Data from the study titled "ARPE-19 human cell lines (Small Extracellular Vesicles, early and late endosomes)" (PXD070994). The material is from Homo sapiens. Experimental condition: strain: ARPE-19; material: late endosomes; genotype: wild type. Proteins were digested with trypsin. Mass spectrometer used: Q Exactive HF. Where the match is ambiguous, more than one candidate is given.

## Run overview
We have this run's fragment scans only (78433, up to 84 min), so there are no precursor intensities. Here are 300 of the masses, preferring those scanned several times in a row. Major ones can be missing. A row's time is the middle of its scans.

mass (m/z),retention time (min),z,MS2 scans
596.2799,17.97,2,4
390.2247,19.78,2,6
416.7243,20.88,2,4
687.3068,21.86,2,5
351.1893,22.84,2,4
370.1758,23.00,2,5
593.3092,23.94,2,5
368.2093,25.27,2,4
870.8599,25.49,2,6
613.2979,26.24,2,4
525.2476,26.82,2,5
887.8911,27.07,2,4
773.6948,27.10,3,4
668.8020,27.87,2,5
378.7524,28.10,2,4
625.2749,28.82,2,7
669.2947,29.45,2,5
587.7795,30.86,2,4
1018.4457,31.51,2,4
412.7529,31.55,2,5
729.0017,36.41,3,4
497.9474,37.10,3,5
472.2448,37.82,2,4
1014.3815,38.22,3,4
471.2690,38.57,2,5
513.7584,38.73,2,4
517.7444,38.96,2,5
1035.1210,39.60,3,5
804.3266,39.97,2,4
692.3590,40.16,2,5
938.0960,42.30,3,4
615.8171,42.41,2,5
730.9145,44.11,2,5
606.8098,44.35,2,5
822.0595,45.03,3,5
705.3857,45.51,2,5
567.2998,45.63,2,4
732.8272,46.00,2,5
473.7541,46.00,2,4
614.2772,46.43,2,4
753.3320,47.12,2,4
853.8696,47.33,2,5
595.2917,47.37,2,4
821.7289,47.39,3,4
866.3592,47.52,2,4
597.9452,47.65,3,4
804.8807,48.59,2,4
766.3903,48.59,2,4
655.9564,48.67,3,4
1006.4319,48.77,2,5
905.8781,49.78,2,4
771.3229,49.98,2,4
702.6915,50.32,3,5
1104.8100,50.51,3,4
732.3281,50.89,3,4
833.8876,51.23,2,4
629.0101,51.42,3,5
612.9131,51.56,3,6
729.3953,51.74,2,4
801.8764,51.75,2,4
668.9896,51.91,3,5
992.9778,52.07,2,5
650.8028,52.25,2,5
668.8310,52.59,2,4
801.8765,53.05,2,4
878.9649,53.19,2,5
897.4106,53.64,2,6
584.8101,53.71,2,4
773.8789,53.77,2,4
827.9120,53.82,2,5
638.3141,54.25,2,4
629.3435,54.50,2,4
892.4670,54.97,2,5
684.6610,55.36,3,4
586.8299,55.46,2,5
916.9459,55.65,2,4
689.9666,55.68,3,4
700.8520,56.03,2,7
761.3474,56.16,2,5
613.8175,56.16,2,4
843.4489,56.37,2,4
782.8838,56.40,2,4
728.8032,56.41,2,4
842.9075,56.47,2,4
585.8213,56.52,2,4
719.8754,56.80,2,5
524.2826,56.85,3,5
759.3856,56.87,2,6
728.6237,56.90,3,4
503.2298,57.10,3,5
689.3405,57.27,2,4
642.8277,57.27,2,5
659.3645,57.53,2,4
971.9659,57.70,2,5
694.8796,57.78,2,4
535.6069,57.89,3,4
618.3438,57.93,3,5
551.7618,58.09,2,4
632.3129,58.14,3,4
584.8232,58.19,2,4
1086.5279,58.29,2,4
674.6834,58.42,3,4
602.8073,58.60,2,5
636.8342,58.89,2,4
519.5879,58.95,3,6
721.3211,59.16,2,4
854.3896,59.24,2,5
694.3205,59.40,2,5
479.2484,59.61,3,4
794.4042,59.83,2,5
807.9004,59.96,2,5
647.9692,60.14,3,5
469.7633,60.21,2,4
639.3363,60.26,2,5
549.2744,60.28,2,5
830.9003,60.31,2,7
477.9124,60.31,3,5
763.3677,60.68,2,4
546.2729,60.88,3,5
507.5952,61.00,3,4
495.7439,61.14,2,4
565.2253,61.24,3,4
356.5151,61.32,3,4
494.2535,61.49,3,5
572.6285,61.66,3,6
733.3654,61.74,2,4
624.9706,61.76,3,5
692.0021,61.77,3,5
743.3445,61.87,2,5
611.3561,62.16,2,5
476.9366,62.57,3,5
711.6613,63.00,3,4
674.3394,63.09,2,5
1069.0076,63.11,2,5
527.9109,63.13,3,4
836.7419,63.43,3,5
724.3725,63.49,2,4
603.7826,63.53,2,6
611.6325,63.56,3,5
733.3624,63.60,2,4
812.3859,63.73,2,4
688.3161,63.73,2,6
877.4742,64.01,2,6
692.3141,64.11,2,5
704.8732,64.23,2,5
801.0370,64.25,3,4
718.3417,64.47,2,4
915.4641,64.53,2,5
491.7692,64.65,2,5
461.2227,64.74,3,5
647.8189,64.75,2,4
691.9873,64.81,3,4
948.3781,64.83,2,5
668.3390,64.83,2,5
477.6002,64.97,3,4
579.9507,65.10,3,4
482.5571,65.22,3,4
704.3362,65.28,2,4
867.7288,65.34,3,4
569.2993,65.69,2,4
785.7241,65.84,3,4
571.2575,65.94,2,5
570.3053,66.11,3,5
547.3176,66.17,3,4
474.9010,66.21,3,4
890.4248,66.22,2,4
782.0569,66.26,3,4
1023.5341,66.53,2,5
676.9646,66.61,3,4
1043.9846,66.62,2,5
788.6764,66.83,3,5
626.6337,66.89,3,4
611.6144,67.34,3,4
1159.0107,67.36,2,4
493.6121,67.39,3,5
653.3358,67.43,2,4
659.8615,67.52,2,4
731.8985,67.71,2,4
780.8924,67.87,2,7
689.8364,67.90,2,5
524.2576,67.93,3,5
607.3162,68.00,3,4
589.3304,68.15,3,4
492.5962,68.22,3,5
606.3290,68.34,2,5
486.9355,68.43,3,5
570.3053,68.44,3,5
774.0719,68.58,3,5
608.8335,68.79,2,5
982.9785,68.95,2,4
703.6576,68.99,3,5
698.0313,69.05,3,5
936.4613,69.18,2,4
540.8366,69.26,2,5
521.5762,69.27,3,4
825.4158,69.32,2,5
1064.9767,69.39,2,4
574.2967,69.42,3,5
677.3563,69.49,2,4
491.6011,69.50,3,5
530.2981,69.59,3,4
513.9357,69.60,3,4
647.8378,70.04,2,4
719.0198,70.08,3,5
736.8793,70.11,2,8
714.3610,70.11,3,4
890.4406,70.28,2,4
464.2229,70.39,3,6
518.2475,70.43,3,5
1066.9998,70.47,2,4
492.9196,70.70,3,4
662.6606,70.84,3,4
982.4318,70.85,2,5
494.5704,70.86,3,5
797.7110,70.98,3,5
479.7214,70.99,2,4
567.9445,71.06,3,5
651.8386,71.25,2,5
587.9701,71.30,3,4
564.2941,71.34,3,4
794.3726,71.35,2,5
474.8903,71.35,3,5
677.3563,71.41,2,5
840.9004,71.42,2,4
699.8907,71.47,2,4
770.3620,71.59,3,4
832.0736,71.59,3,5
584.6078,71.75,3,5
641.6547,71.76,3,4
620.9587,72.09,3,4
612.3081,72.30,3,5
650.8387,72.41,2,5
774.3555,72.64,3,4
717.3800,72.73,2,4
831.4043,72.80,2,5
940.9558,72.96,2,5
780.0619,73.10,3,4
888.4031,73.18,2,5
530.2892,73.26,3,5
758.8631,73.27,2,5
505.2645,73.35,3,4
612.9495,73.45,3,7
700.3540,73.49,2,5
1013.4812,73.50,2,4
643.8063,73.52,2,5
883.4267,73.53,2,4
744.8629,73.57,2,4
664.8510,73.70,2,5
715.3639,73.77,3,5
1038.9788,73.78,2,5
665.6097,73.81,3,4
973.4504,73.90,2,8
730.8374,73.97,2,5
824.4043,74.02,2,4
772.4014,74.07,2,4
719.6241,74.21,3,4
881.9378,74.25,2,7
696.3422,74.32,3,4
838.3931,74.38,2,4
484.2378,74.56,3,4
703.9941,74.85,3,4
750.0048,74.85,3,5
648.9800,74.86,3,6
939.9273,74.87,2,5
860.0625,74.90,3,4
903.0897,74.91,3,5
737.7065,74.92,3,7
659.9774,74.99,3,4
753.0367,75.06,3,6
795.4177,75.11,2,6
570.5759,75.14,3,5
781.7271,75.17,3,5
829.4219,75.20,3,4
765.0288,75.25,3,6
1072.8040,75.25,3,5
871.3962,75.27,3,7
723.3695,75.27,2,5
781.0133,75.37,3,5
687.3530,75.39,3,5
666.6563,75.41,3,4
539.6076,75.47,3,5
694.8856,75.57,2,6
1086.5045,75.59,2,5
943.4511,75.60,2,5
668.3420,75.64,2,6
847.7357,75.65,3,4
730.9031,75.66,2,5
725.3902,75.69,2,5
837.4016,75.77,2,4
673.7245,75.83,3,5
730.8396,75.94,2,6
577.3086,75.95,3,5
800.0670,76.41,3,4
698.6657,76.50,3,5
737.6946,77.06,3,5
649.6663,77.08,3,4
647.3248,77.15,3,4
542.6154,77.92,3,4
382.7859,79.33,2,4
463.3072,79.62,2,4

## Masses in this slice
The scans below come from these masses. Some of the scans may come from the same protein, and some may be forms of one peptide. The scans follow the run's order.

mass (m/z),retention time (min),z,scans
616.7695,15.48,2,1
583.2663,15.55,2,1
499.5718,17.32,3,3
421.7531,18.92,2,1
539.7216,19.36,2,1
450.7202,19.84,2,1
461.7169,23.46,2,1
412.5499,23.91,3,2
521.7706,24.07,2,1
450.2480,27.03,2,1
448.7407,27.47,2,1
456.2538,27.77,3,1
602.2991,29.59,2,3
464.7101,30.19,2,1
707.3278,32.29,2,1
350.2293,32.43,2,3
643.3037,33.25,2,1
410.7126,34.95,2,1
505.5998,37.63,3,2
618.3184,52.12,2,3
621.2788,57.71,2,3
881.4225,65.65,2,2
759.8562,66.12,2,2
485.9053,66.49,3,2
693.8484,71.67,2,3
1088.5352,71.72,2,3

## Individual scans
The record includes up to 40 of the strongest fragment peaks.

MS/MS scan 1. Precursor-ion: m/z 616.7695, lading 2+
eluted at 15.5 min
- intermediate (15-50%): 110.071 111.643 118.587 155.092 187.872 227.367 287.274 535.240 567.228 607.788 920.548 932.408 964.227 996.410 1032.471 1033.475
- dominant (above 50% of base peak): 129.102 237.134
Likeliest peptide: VHNSEENTM(ox)R
Certainty: weak
Could also be: -
Source protein: Prolyl endopeptidase FAP (FAP, Q12884), if the peptide is right
Peak identities:
b2: 237.134
y8-64: 932.408
immonium H: 110.071
y9^2+: 567.228
y9-64^2+: 535.240
y8: 996.410

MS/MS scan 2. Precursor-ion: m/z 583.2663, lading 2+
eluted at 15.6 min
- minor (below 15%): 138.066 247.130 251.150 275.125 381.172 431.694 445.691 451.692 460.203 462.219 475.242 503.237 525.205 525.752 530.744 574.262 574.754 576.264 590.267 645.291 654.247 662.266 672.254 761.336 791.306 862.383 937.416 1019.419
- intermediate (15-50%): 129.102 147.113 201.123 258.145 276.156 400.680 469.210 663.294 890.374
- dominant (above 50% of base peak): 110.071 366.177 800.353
Likeliest peptide: DLHHSNGEEK
Certainty: very strong
Could also be: -
Source protein: Polypeptide N-acetylgalactosaminyltransferase 2 (GALNT2, Q10471)
Peak identities:
immonium H: 110.071
y7: 800.353
b3: 366.177
y6: 663.294
y8^2+: 469.210
y1-18: 129.102
y2-18: 258.145
y1: 147.113
y2: 276.156
a2: 201.123
b8: 890.374
y7^2+: 400.680
internal-HH: 275.125
b4: 503.237
y5: 576.264
b9: 1019.419
a4: 475.242
internal-LH: 251.150
y9^2+: 525.752
y8: 937.416
y8-18^2+: 460.203
precursor-17^2+: 574.754
y4: 462.219
b7: 761.336
b8^2+: 445.691
precursor-18^2+: 574.262
a8: 862.383
b5: 590.267
y6-18: 645.291
internal-HH-28: 247.130
b7^2+: 381.172

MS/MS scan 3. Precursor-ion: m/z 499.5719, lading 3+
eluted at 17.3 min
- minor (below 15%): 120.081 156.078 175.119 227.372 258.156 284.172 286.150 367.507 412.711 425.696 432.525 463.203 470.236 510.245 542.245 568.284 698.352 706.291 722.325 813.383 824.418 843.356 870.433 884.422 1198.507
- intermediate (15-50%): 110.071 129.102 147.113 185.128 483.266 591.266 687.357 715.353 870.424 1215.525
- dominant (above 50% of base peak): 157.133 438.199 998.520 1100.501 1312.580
Likeliest peptide: AIPDTRHDQC(cam)QR
Certainty: very strong
Could also be: -
Source protein: Polypeptide N-acetylgalactosaminyltransferase 2 (GALNT2, Q10471)
Peak identities:
y8: 1100.501
a2: 157.133
y10: 1312.580
y10^3+: 438.199
immonium H: 110.071
y9: 1215.525
y4: 591.266
b2: 185.128
y1: 175.119
y6: 843.356
internal-PDTRHD: 722.325
y9-17: 1198.507
y8-17^2+: 542.245
internal-DTRH: 510.245
internal-PDTR: 470.236
y5: 706.291
y2-17: 286.150
y3: 463.203
internal-TR: 258.156

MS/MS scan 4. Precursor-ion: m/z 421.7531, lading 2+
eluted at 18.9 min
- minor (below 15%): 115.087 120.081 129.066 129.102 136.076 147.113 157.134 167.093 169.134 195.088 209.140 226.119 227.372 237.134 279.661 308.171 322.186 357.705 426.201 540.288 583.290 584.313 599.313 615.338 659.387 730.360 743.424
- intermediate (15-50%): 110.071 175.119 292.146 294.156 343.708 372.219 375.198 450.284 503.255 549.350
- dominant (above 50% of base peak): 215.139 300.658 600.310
Likeliest peptide: VGHVFRK
Certainty: very strong
Could also be: -
Source protein: Polypeptide N-acetylgalactosaminyltransferase 2 (GALNT2, Q10471) (or a close relative)
Peak identities:
y5^2+: 343.708
immonium H: 110.071
y4: 549.350
y6^2+: 372.219
b3: 294.156
y3: 450.284
a2: 129.102
y6: 743.424
immonium F: 120.081
y1: 147.113
b5: 540.288

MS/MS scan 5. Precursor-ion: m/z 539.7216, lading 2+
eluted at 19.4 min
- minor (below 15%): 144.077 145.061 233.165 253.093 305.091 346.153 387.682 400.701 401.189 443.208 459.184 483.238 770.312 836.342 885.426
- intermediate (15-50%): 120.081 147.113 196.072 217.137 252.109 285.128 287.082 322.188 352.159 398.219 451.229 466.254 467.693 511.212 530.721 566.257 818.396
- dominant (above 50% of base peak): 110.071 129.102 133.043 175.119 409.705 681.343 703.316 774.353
Likeliest peptide: GSC(cam)AHDEFR
Certainty: very strong
Could also be: -
Source protein: Membrane frizzled-related protein (MFRP, Q9BY79)
Peak identities:
immonium H: 110.071
y5: 703.316
y6: 774.353
immonium C(cam): 133.043
y1: 175.119
y4: 566.257
y2: 322.188
y5^2+: 352.159
immonium F: 120.081
y3: 451.229
b3-18: 287.082
y7^2+: 467.693
precursor-18^2+: 530.721
y8^2+: 511.212
y7-17^2+: 459.184
y6^2+: 387.682
internal-HD: 253.093
b2: 145.061
b3: 305.091

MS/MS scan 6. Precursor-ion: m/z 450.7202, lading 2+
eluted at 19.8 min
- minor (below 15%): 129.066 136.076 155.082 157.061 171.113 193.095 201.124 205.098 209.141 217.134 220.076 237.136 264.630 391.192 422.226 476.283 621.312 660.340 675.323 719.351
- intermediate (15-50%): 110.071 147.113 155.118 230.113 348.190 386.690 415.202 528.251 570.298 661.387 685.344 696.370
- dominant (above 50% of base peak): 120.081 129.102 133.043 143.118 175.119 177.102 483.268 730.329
Likeliest peptide: AGPFHSER
Certainty: very strong
Could also be: -
Source protein: Multiple PDZ domain protein (MPDZ, O75970)
Peak identities:
y1: 175.119
immonium F: 120.081
immonium H: 110.071
y4: 528.251
y7^2+: 415.202
y6^2+: 386.690
y3: 391.192
y5: 675.323
y4^2+: 264.630
b2: 129.066

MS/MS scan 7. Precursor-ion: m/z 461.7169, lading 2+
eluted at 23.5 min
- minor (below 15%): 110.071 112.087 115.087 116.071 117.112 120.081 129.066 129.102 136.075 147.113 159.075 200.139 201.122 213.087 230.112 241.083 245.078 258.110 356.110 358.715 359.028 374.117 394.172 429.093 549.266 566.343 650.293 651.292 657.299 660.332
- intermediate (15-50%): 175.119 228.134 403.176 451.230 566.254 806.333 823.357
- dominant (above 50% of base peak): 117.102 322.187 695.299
Likeliest peptide: VQEDEFR
Certainty: very strong
Could also be: -
Source protein: Prostaglandin F2 receptor negative regulator (PTGFRN, Q9P2B2)
Peak identities:
y5: 695.299
y2: 322.187
y6-17: 806.333
y1: 175.119
y6: 823.357
y3: 451.230
y6-18^2+: 403.176
y4: 566.254
b2: 228.134
immonium F: 120.081
internal-ED: 245.078
internal-EDE-18: 356.110
a2: 200.139
internal-EDE: 374.117
immonium R-17: 112.087
internal-QE: 258.110
internal-QE-28: 230.112

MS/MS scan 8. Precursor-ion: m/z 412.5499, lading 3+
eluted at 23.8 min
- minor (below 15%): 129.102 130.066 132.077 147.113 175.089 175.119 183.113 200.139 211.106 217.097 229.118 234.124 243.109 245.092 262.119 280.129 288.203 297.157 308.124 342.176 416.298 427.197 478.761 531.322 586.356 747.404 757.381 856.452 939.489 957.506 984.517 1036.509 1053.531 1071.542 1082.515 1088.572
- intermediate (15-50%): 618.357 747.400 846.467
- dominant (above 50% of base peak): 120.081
Likeliest peptide: FNQVESDKLR
Certainty: very strong
Could also be: -
Source protein: Polypeptide N-acetylgalactosaminyltransferase 2 (GALNT2, Q10471)
Peak identities:
immonium F: 120.081
y6: 747.400
y5: 618.357
y7: 846.467
y8-17: 957.506
y3: 416.298
internal-NQ: 243.109
y8-18^2+: 478.761
y1: 175.119
y2: 288.203
y3-17^2+: 200.139
b2-17: 245.092
b2: 262.119
y9-17: 1071.542
y4: 531.322
y9: 1088.572
a2: 234.124
internal-VE-18: 211.106
internal-NQV: 342.176
internal-VE: 229.118

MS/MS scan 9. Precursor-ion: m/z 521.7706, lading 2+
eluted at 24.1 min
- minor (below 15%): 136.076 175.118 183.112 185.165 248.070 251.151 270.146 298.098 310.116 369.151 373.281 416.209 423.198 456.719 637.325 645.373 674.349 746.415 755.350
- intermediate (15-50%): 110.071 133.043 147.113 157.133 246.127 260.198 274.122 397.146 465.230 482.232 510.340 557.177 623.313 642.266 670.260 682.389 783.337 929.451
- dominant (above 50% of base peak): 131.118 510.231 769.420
Likeliest peptide: LC(cam)SGDHILK
Certainty: very strong
Could also be: -
Source protein: Multiple PDZ domain protein (MPDZ, O75970)
Peak identities:
y7: 769.420
y8: 929.451
y1: 147.113
b6: 670.260
internal-SGDH: 397.146
b2: 274.122
y8^2+: 465.230
y4: 510.340
y6: 682.389
a2: 246.127
immonium C(cam): 133.043
immonium H: 110.071
y2: 260.198
a6: 642.266
internal-HI: 251.151
y8-17^2+: 456.719
internal-GDHI: 423.198
internal-GDH: 310.116
y3: 373.281
internal-C(cam)S: 248.070

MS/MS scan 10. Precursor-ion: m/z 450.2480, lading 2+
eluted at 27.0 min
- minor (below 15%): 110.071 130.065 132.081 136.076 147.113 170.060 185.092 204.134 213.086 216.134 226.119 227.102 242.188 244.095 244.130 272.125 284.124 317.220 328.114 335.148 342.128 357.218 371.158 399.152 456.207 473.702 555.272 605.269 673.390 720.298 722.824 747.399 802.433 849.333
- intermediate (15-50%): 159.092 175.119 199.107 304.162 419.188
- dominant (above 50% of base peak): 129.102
Likeliest peptide: PEDGALLGK
Certainty: strong
Could also be: -
Source protein: Polypeptide N-acetylgalactosaminyltransferase 2 (GALNT2, Q10471)
Peak identities:
y1-18: 129.102
a2: 199.107
y2: 204.134
b2: 227.102
b3: 342.128
y7: 673.390
y1: 147.113
y8: 802.433
y3: 317.220
b4: 399.152
a4: 371.158

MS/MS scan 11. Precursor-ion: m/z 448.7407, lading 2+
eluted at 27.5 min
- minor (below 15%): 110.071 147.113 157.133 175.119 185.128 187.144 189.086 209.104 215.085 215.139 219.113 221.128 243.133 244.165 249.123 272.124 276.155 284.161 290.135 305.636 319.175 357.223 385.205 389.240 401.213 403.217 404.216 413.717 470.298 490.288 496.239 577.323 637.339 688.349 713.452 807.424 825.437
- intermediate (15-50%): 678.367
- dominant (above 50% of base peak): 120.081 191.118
Likeliest peptide: AFTSTLEK
Certainty: very strong
Could also be: -
Source protein: Uncharacterized protein KIAA2013 (KIAA2013, Q8IYS2)
Peak identities:
immonium F: 120.081
a2: 191.118
y6: 678.367
y1: 147.113
b2: 219.113
y2: 276.155
y5: 577.323
internal-TST-18: 272.124
y3: 389.240
y7-18^2+: 404.216
y4: 490.288
internal-TST: 290.135
y7-18: 807.424
internal-TL: 215.139
internal-TL-28: 187.144
internal-LE: 243.133
internal-FT: 249.123
y7: 825.437
internal-TS: 189.086
internal-TSTL: 403.217
internal-FT-28: 221.128

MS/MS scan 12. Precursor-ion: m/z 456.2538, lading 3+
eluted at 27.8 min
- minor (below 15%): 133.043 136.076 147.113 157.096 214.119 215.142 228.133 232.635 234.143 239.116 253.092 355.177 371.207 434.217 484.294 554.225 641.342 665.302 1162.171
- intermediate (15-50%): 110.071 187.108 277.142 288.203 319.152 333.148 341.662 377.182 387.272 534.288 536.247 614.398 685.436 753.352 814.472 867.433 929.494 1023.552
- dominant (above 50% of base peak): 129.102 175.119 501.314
Likeliest peptide: KATHDEAINVLR
Certainty: very strong
Could also be: -
Source protein: Multiple PDZ domain protein (MPDZ, O75970)
Peak identities:
y4: 501.314
y1: 175.119
immonium H: 110.071
b6-17^2+: 333.148
b5-17: 536.247
y6: 685.436
y5: 614.398
b6^2+: 341.662
y3: 387.272
b7: 753.352
y2: 288.203
y7: 814.472
b7^2+: 377.182
b5^2+: 277.142
internal-HD: 253.092
internal-NV: 214.119
internal-IN: 228.133
internal-TH: 239.116

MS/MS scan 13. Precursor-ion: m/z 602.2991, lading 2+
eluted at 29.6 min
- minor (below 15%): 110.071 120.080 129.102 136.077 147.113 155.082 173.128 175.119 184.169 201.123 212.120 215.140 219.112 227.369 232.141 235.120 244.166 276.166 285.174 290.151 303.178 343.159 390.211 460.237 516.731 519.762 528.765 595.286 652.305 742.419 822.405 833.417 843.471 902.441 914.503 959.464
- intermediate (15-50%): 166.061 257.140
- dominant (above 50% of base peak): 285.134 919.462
Likeliest peptide: FHPGLGYEQR
Certainty: very strong
Could also be: -
Source protein: Prostaglandin F2 receptor negative regulator (PTGFRN, Q9P2B2)
Peak identities:
y8: 919.462
b2: 285.134
a2: 257.140
immonium H: 110.071
y1: 175.119
y7: 822.405
y2: 303.178
immonium F: 120.080
y8^2+: 460.237
y8-17: 902.441
internal-PG: 155.082
y5: 652.305
y9-18^2+: 519.762
internal-HP: 235.120
immonium Y: 136.077
y9^2+: 528.765
y4: 595.286
Probably mixed in: FAAATGATPIAGR, 2+, precursor 602.33. Ions: b2 219.112, y2 232.141, b3 290.151, y8 742.419, y9 843.471, y10 914.503

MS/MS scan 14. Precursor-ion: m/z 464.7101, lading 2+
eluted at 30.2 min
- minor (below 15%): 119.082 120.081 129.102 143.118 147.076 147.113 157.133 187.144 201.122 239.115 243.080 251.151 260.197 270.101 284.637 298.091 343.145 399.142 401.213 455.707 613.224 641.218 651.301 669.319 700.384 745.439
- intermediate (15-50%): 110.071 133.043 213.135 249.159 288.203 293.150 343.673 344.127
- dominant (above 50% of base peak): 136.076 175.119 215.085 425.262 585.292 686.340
Likeliest peptide: C(pyrocam)VTC(cam)HLR
Certainty: moderate
Could also be: -
Source protein: Prolyl endopeptidase FAP (FAP, Q12884), if the peptide is right
Peak identities:
a2: 215.085
y4: 585.292
y3: 425.262
y5: 686.340
y1: 175.119
y2: 288.203
immonium C(cam): 133.043
immonium H: 110.071
y4^2+: 293.150
y5^2+: 343.673
b3: 344.127
b5: 641.218
a5: 613.224
y5-17: 669.319
b2: 243.080
y4-17^2+: 284.637
precursor-18^2+: 455.707
internal-HL: 251.151
internal-VT: 201.122
internal-TC(cam)H: 399.142

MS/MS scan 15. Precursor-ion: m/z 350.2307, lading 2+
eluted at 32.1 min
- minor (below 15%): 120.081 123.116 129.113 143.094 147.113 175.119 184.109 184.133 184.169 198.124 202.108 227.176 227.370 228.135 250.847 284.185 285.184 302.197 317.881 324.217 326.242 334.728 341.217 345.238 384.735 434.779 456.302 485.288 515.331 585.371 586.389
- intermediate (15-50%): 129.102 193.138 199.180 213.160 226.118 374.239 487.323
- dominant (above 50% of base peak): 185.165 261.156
Likeliest peptide: no reliable match

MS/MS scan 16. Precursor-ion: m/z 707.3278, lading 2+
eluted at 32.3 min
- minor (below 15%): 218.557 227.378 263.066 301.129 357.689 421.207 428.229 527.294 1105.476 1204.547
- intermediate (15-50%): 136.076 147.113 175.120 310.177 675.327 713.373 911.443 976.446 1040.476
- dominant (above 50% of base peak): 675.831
Likeliest peptide: RAAEVWM(ox)DEYK
Certainty: very strong
Could also be: -
Source protein: Polypeptide N-acetylgalactosaminyltransferase 2 (GALNT2, Q10471) (or a close relative)
Peak identities:
y1: 147.113
y2: 310.177
immonium Y: 136.076
precursor-64^2+: 675.327
b9-64: 1040.476
b8-64: 911.443
b6: 713.373
b5: 527.294
b4: 428.229
y3-18: 421.207

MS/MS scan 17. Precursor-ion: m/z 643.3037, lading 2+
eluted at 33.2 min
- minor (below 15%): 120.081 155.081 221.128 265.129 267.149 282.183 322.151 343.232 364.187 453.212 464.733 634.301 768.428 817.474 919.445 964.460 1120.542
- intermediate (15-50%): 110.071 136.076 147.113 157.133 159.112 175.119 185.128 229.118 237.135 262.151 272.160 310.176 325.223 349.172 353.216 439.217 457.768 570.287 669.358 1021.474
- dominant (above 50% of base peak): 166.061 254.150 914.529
Likeliest peptide: (fo)-HVGSNLC(cam)LDSR
Certainty: strong
Could also be: -
Source protein: Polypeptide N-acetylgalactosaminyltransferase 2 (GALNT2, Q10471)
Peak identities:
b1: 166.061
y9: 1021.474
y2: 262.151
y7^2+: 439.217
immonium H: 110.071
y1: 175.119
a2: 237.135
y10: 1120.542
b2: 265.129
y8: 964.460
precursor-18^2+: 634.301
b3: 322.151

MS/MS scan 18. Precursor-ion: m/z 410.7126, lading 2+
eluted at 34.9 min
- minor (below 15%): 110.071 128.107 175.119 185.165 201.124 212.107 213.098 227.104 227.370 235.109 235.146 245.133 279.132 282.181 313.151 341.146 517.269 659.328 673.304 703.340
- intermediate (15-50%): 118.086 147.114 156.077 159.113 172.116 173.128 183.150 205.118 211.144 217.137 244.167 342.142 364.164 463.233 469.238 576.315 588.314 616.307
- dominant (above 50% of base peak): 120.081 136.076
Likeliest peptide: KGGPEFSV
Certainty: strong
Could also be: -
Source protein: Palmitoyltransferase ZDHHC7 (ZDHHC7, Q9NXF8)
Peak identities:
immonium F: 120.081
y1: 118.086
y2: 205.118
b6: 616.307
b5: 469.238
a6: 588.314
b7: 703.340
internal-GGPE: 341.146

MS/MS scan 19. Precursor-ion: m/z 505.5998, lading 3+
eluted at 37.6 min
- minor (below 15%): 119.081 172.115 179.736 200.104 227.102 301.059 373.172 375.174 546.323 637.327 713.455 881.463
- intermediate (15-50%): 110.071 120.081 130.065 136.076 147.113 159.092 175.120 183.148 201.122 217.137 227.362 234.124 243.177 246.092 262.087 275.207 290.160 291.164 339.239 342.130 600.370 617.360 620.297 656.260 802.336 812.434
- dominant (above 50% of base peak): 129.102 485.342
Likeliest peptide: KEDWNEIDPIKK
Certainty: very strong
Could also be: -
Source protein: Polypeptide N-acetylgalactosaminyltransferase 2 (GALNT2, Q10471)
Peak identities:
y1-18: 129.102
y4: 485.342
y1: 147.113
y5: 600.370
y2: 275.207
b6: 802.336
y4^2+: 243.177
internal-PIK: 339.239
immonium W: 159.092
b5-17: 656.260
b3: 373.172
y6: 713.455

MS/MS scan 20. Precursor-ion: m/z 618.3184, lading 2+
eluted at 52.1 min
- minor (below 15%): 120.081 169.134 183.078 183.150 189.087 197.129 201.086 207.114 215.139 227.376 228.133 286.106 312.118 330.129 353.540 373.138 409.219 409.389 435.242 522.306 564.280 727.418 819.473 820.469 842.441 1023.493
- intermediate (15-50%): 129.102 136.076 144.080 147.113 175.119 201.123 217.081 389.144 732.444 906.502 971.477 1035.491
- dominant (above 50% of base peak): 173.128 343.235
Likeliest peptide: (ac)-ASESSPLLAYR
Certainty: very strong
Could also be: -
Source protein: Solute carrier family 12 member 9 (SLC12A9, Q9BXP2)
Peak identities:
y6: 732.444
y8: 906.502
y1: 175.119
immonium Y: 136.076
b3-18: 312.118
b2-18: 183.078
y4: 522.306
y3: 409.219
y7: 819.473
b3: 330.129
b2: 201.086

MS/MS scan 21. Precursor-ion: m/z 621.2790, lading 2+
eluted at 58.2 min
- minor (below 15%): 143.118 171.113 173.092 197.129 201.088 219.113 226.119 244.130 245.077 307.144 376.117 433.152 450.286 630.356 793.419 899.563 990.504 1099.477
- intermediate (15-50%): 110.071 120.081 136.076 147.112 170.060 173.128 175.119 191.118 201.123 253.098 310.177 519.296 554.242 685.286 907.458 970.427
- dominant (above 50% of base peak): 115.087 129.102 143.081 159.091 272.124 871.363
Likeliest peptide: AAEVWMDEYK
Certainty: very strong
Could also be: -
Source protein: Polypeptide N-acetylgalactosaminyltransferase 2 (GALNT2, Q10471) (or a close relative)
Peak identities:
b2: 143.081
b3: 272.124
y6: 871.363
immonium W: 159.091
a2: 115.087
y1-18: 129.102
y5: 685.286
y7: 970.427
y4: 554.242
y1: 147.112
y2: 310.177
immonium Y: 136.076
internal-AE: 201.088
internal-MDE: 376.117
internal-AE-28: 173.092
y8: 1099.477
internal-DE: 245.077
internal-WMD: 433.152
a3: 244.130

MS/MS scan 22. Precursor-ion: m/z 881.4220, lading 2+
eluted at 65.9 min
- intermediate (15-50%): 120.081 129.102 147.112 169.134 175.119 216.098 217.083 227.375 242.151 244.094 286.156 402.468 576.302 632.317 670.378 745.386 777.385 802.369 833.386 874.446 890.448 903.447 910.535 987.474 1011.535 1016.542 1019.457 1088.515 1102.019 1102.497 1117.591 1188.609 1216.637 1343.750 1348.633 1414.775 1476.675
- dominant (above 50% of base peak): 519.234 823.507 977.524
Likeliest peptide: VWQC(cam)GGSLEIIPC(cam)SR
Certainty: very strong
Could also be: -
Source protein: Polypeptide N-acetylgalactosaminyltransferase 2 (GALNT2, Q10471)
Peak identities:
y4: 519.234
y12: 1348.633
y5: 632.317
y11: 1188.609
y1: 175.119
y7: 874.446
y13: 1476.675
b2: 286.156

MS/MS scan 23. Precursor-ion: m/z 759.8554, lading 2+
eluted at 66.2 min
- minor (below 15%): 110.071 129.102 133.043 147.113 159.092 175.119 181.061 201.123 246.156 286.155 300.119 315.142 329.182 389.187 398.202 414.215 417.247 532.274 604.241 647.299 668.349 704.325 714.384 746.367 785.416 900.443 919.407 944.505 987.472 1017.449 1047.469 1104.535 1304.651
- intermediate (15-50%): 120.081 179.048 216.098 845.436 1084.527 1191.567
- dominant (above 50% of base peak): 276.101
Against scan 22, this peptide measures about 243.13 Da lighter. Shared peaks include that scan's b2. Shifted by that mass: that scan's y4 to 276.101 (y2 here), y5 to 389.187 (y3 here).
Likeliest peptide: VWQC(cam)GGSLEIIPC(cam)
Certainty: very strong
Could also be: -
Source protein: Polypeptide N-acetylgalactosaminyltransferase 2 (GALNT2, Q10471)
Peak identities:
y2: 276.101
y1: 179.048
b9: 1017.449
immonium C(cam): 133.043
immonium W: 159.092
b2: 286.155
y3: 389.187
b3: 414.215

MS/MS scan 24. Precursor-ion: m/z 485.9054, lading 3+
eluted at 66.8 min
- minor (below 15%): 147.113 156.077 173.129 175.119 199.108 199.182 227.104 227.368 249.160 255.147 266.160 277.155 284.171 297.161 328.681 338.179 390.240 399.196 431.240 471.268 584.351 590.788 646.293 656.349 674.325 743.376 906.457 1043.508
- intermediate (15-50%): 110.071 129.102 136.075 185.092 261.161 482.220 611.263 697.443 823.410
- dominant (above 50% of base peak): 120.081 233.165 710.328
Likeliest peptide: DPSIHYSPQFHK
Certainty: very strong
Could also be: -
Source protein: Protein YIPF2 (YIPF2, Q9BWQ6)
Peak identities:
immonium F: 120.081
immonium Y: 136.075
immonium H: 110.071
y1-18: 129.102
a2: 185.092
y1: 147.113
y5: 656.349
y6: 743.376
b11-18^2+: 646.293
y8: 1043.508
y2-18: 266.160
y3: 431.240
y2: 284.171
y7: 906.457
y5^2+: 328.681
Probably mixed in: FLVEC(cam)FR, 2+, precursor 485.74. Ions: y1 175.119, b2 261.161, y3 482.220, y4 611.263, y5 710.328, y6 823.410

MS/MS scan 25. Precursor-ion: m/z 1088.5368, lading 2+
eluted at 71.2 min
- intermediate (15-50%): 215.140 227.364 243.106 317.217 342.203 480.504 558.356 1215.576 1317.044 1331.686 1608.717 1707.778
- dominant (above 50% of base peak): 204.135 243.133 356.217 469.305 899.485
Likeliest peptide: EIILVDDYSNDPEDGALLGK
Certainty: strong
Could also be: -
Source protein: Polypeptide N-acetylgalactosaminyltransferase 2 (GALNT2, Q10471)
Peak identities:
y9: 899.485
b2: 243.133
b3: 356.217
y2: 204.135
b4: 469.305
y12: 1215.576
y15: 1608.717
y6: 558.356
a2: 215.140
y3: 317.217
y16: 1707.778

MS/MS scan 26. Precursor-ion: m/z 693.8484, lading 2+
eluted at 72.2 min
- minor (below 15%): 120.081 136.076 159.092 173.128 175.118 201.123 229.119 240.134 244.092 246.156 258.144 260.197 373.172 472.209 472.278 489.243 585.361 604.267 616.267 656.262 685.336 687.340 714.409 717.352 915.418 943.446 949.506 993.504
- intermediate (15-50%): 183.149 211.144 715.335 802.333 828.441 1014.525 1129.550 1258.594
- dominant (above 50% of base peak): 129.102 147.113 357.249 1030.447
Relative to scan 19, this peptide measures about 128.10 Da lighter. The peaks in common include that scan's b3, b6 and y1. Shifted by that mass: that scan's y4 to 357.249 (y3 here), y5 to 472.278 (y4 here), y6 to 585.361 (y5 here).
Likeliest peptide: KEDWNEIDPIK
Certainty: very strong
Could also be: -
Source protein: Polypeptide N-acetylgalactosaminyltransferase 2 (GALNT2, Q10471)
Peak identities:
y3: 357.249
b8: 1030.447
y1-18: 129.102
y1: 147.113
internal-PI-28: 183.149
y9: 1129.550
y10: 1258.594
internal-PI: 211.144
y7: 828.441
y8: 1014.525
b6: 802.333
y2: 260.197
y4: 472.278
b2-18: 240.134
b3: 373.172
b7: 915.418
precursor-17^2+: 685.336
internal-ID-28: 201.123
b2: 258.144
internal-ID: 229.119
internal-NE: 244.092
b5-17: 656.262
y5: 585.361
immonium W: 159.092
y6: 714.409

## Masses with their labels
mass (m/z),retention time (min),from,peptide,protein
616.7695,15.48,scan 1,VHNSEENTM(ox)R (uncertain),"FAP, if the peptide is right"
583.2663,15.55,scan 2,DLHHSNGEEK,GALNT2
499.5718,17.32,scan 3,AIPDTRHDQC(cam)QR,GALNT2
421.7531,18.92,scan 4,VGHVFRK,GALNT2 (or a close relative)
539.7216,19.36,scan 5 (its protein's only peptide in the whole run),GSC(cam)AHDEFR,MFRP (rests on one peptide)
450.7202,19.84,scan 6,AGPFHSER,MPDZ
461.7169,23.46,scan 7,VQEDEFR,PTGFRN
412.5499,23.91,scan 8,FNQVESDKLR,GALNT2
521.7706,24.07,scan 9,LC(cam)SGDHILK,MPDZ
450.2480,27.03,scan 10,PEDGALLGK,GALNT2
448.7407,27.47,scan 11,AFTSTLEK,KIAA2013
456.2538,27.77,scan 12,KATHDEAINVLR,MPDZ
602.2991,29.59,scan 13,FHPGLGYEQR,PTGFRN
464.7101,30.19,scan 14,C(pyrocam)VTC(cam)HLR (uncertain),"FAP, if the peptide is right"
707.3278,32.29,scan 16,RAAEVWM(ox)DEYK,GALNT2 (or a close relative)
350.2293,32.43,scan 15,unlabelled,-
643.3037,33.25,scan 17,(fo)-HVGSNLC(cam)LDSR,GALNT2
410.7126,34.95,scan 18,KGGPEFSV,ZDHHC7
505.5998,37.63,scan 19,KEDWNEIDPIKK,GALNT2
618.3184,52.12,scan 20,(ac)-ASESSPLLAYR,SLC12A9
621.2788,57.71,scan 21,AAEVWMDEYK,GALNT2 (or a close relative)
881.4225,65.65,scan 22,VWQC(cam)GGSLEIIPC(cam)SR,GALNT2
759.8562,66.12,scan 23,VWQC(cam)GGSLEIIPC(cam),GALNT2
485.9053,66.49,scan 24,DPSIHYSPQFHK,YIPF2
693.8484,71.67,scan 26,KEDWNEIDPIK,GALNT2
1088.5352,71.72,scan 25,EIILVDDYSNDPEDGALLGK,GALNT2

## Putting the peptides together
- Scans 2, 3, 4, 8, 10, 16, 17, 19, 21, 22, 23, 25 and 26: 13 peptides of Polypeptide N-acetylgalactosaminyltransferase 2 (GALNT2, Q10471). These scans cover residues 42-53, 55-64, 104-113, 117-128, 170-189, 342-363, 383-393 and 533-543 of its 571 residues. 3 of the peptides could also come from a close relative.
- Scans 6, 9 and 12: 3 peptides of Multiple PDZ domain protein (MPDZ, O75970). These scans cover residues 296-304, 1687-1698 and 1808-1815 of its 2070 residues.
- Scans 7 and 13: 2 peptides of Prostaglandin F2 receptor negative regulator (PTGFRN, Q9P2B2). These scans cover residues 205-214 and 633-639 of its 879 residues.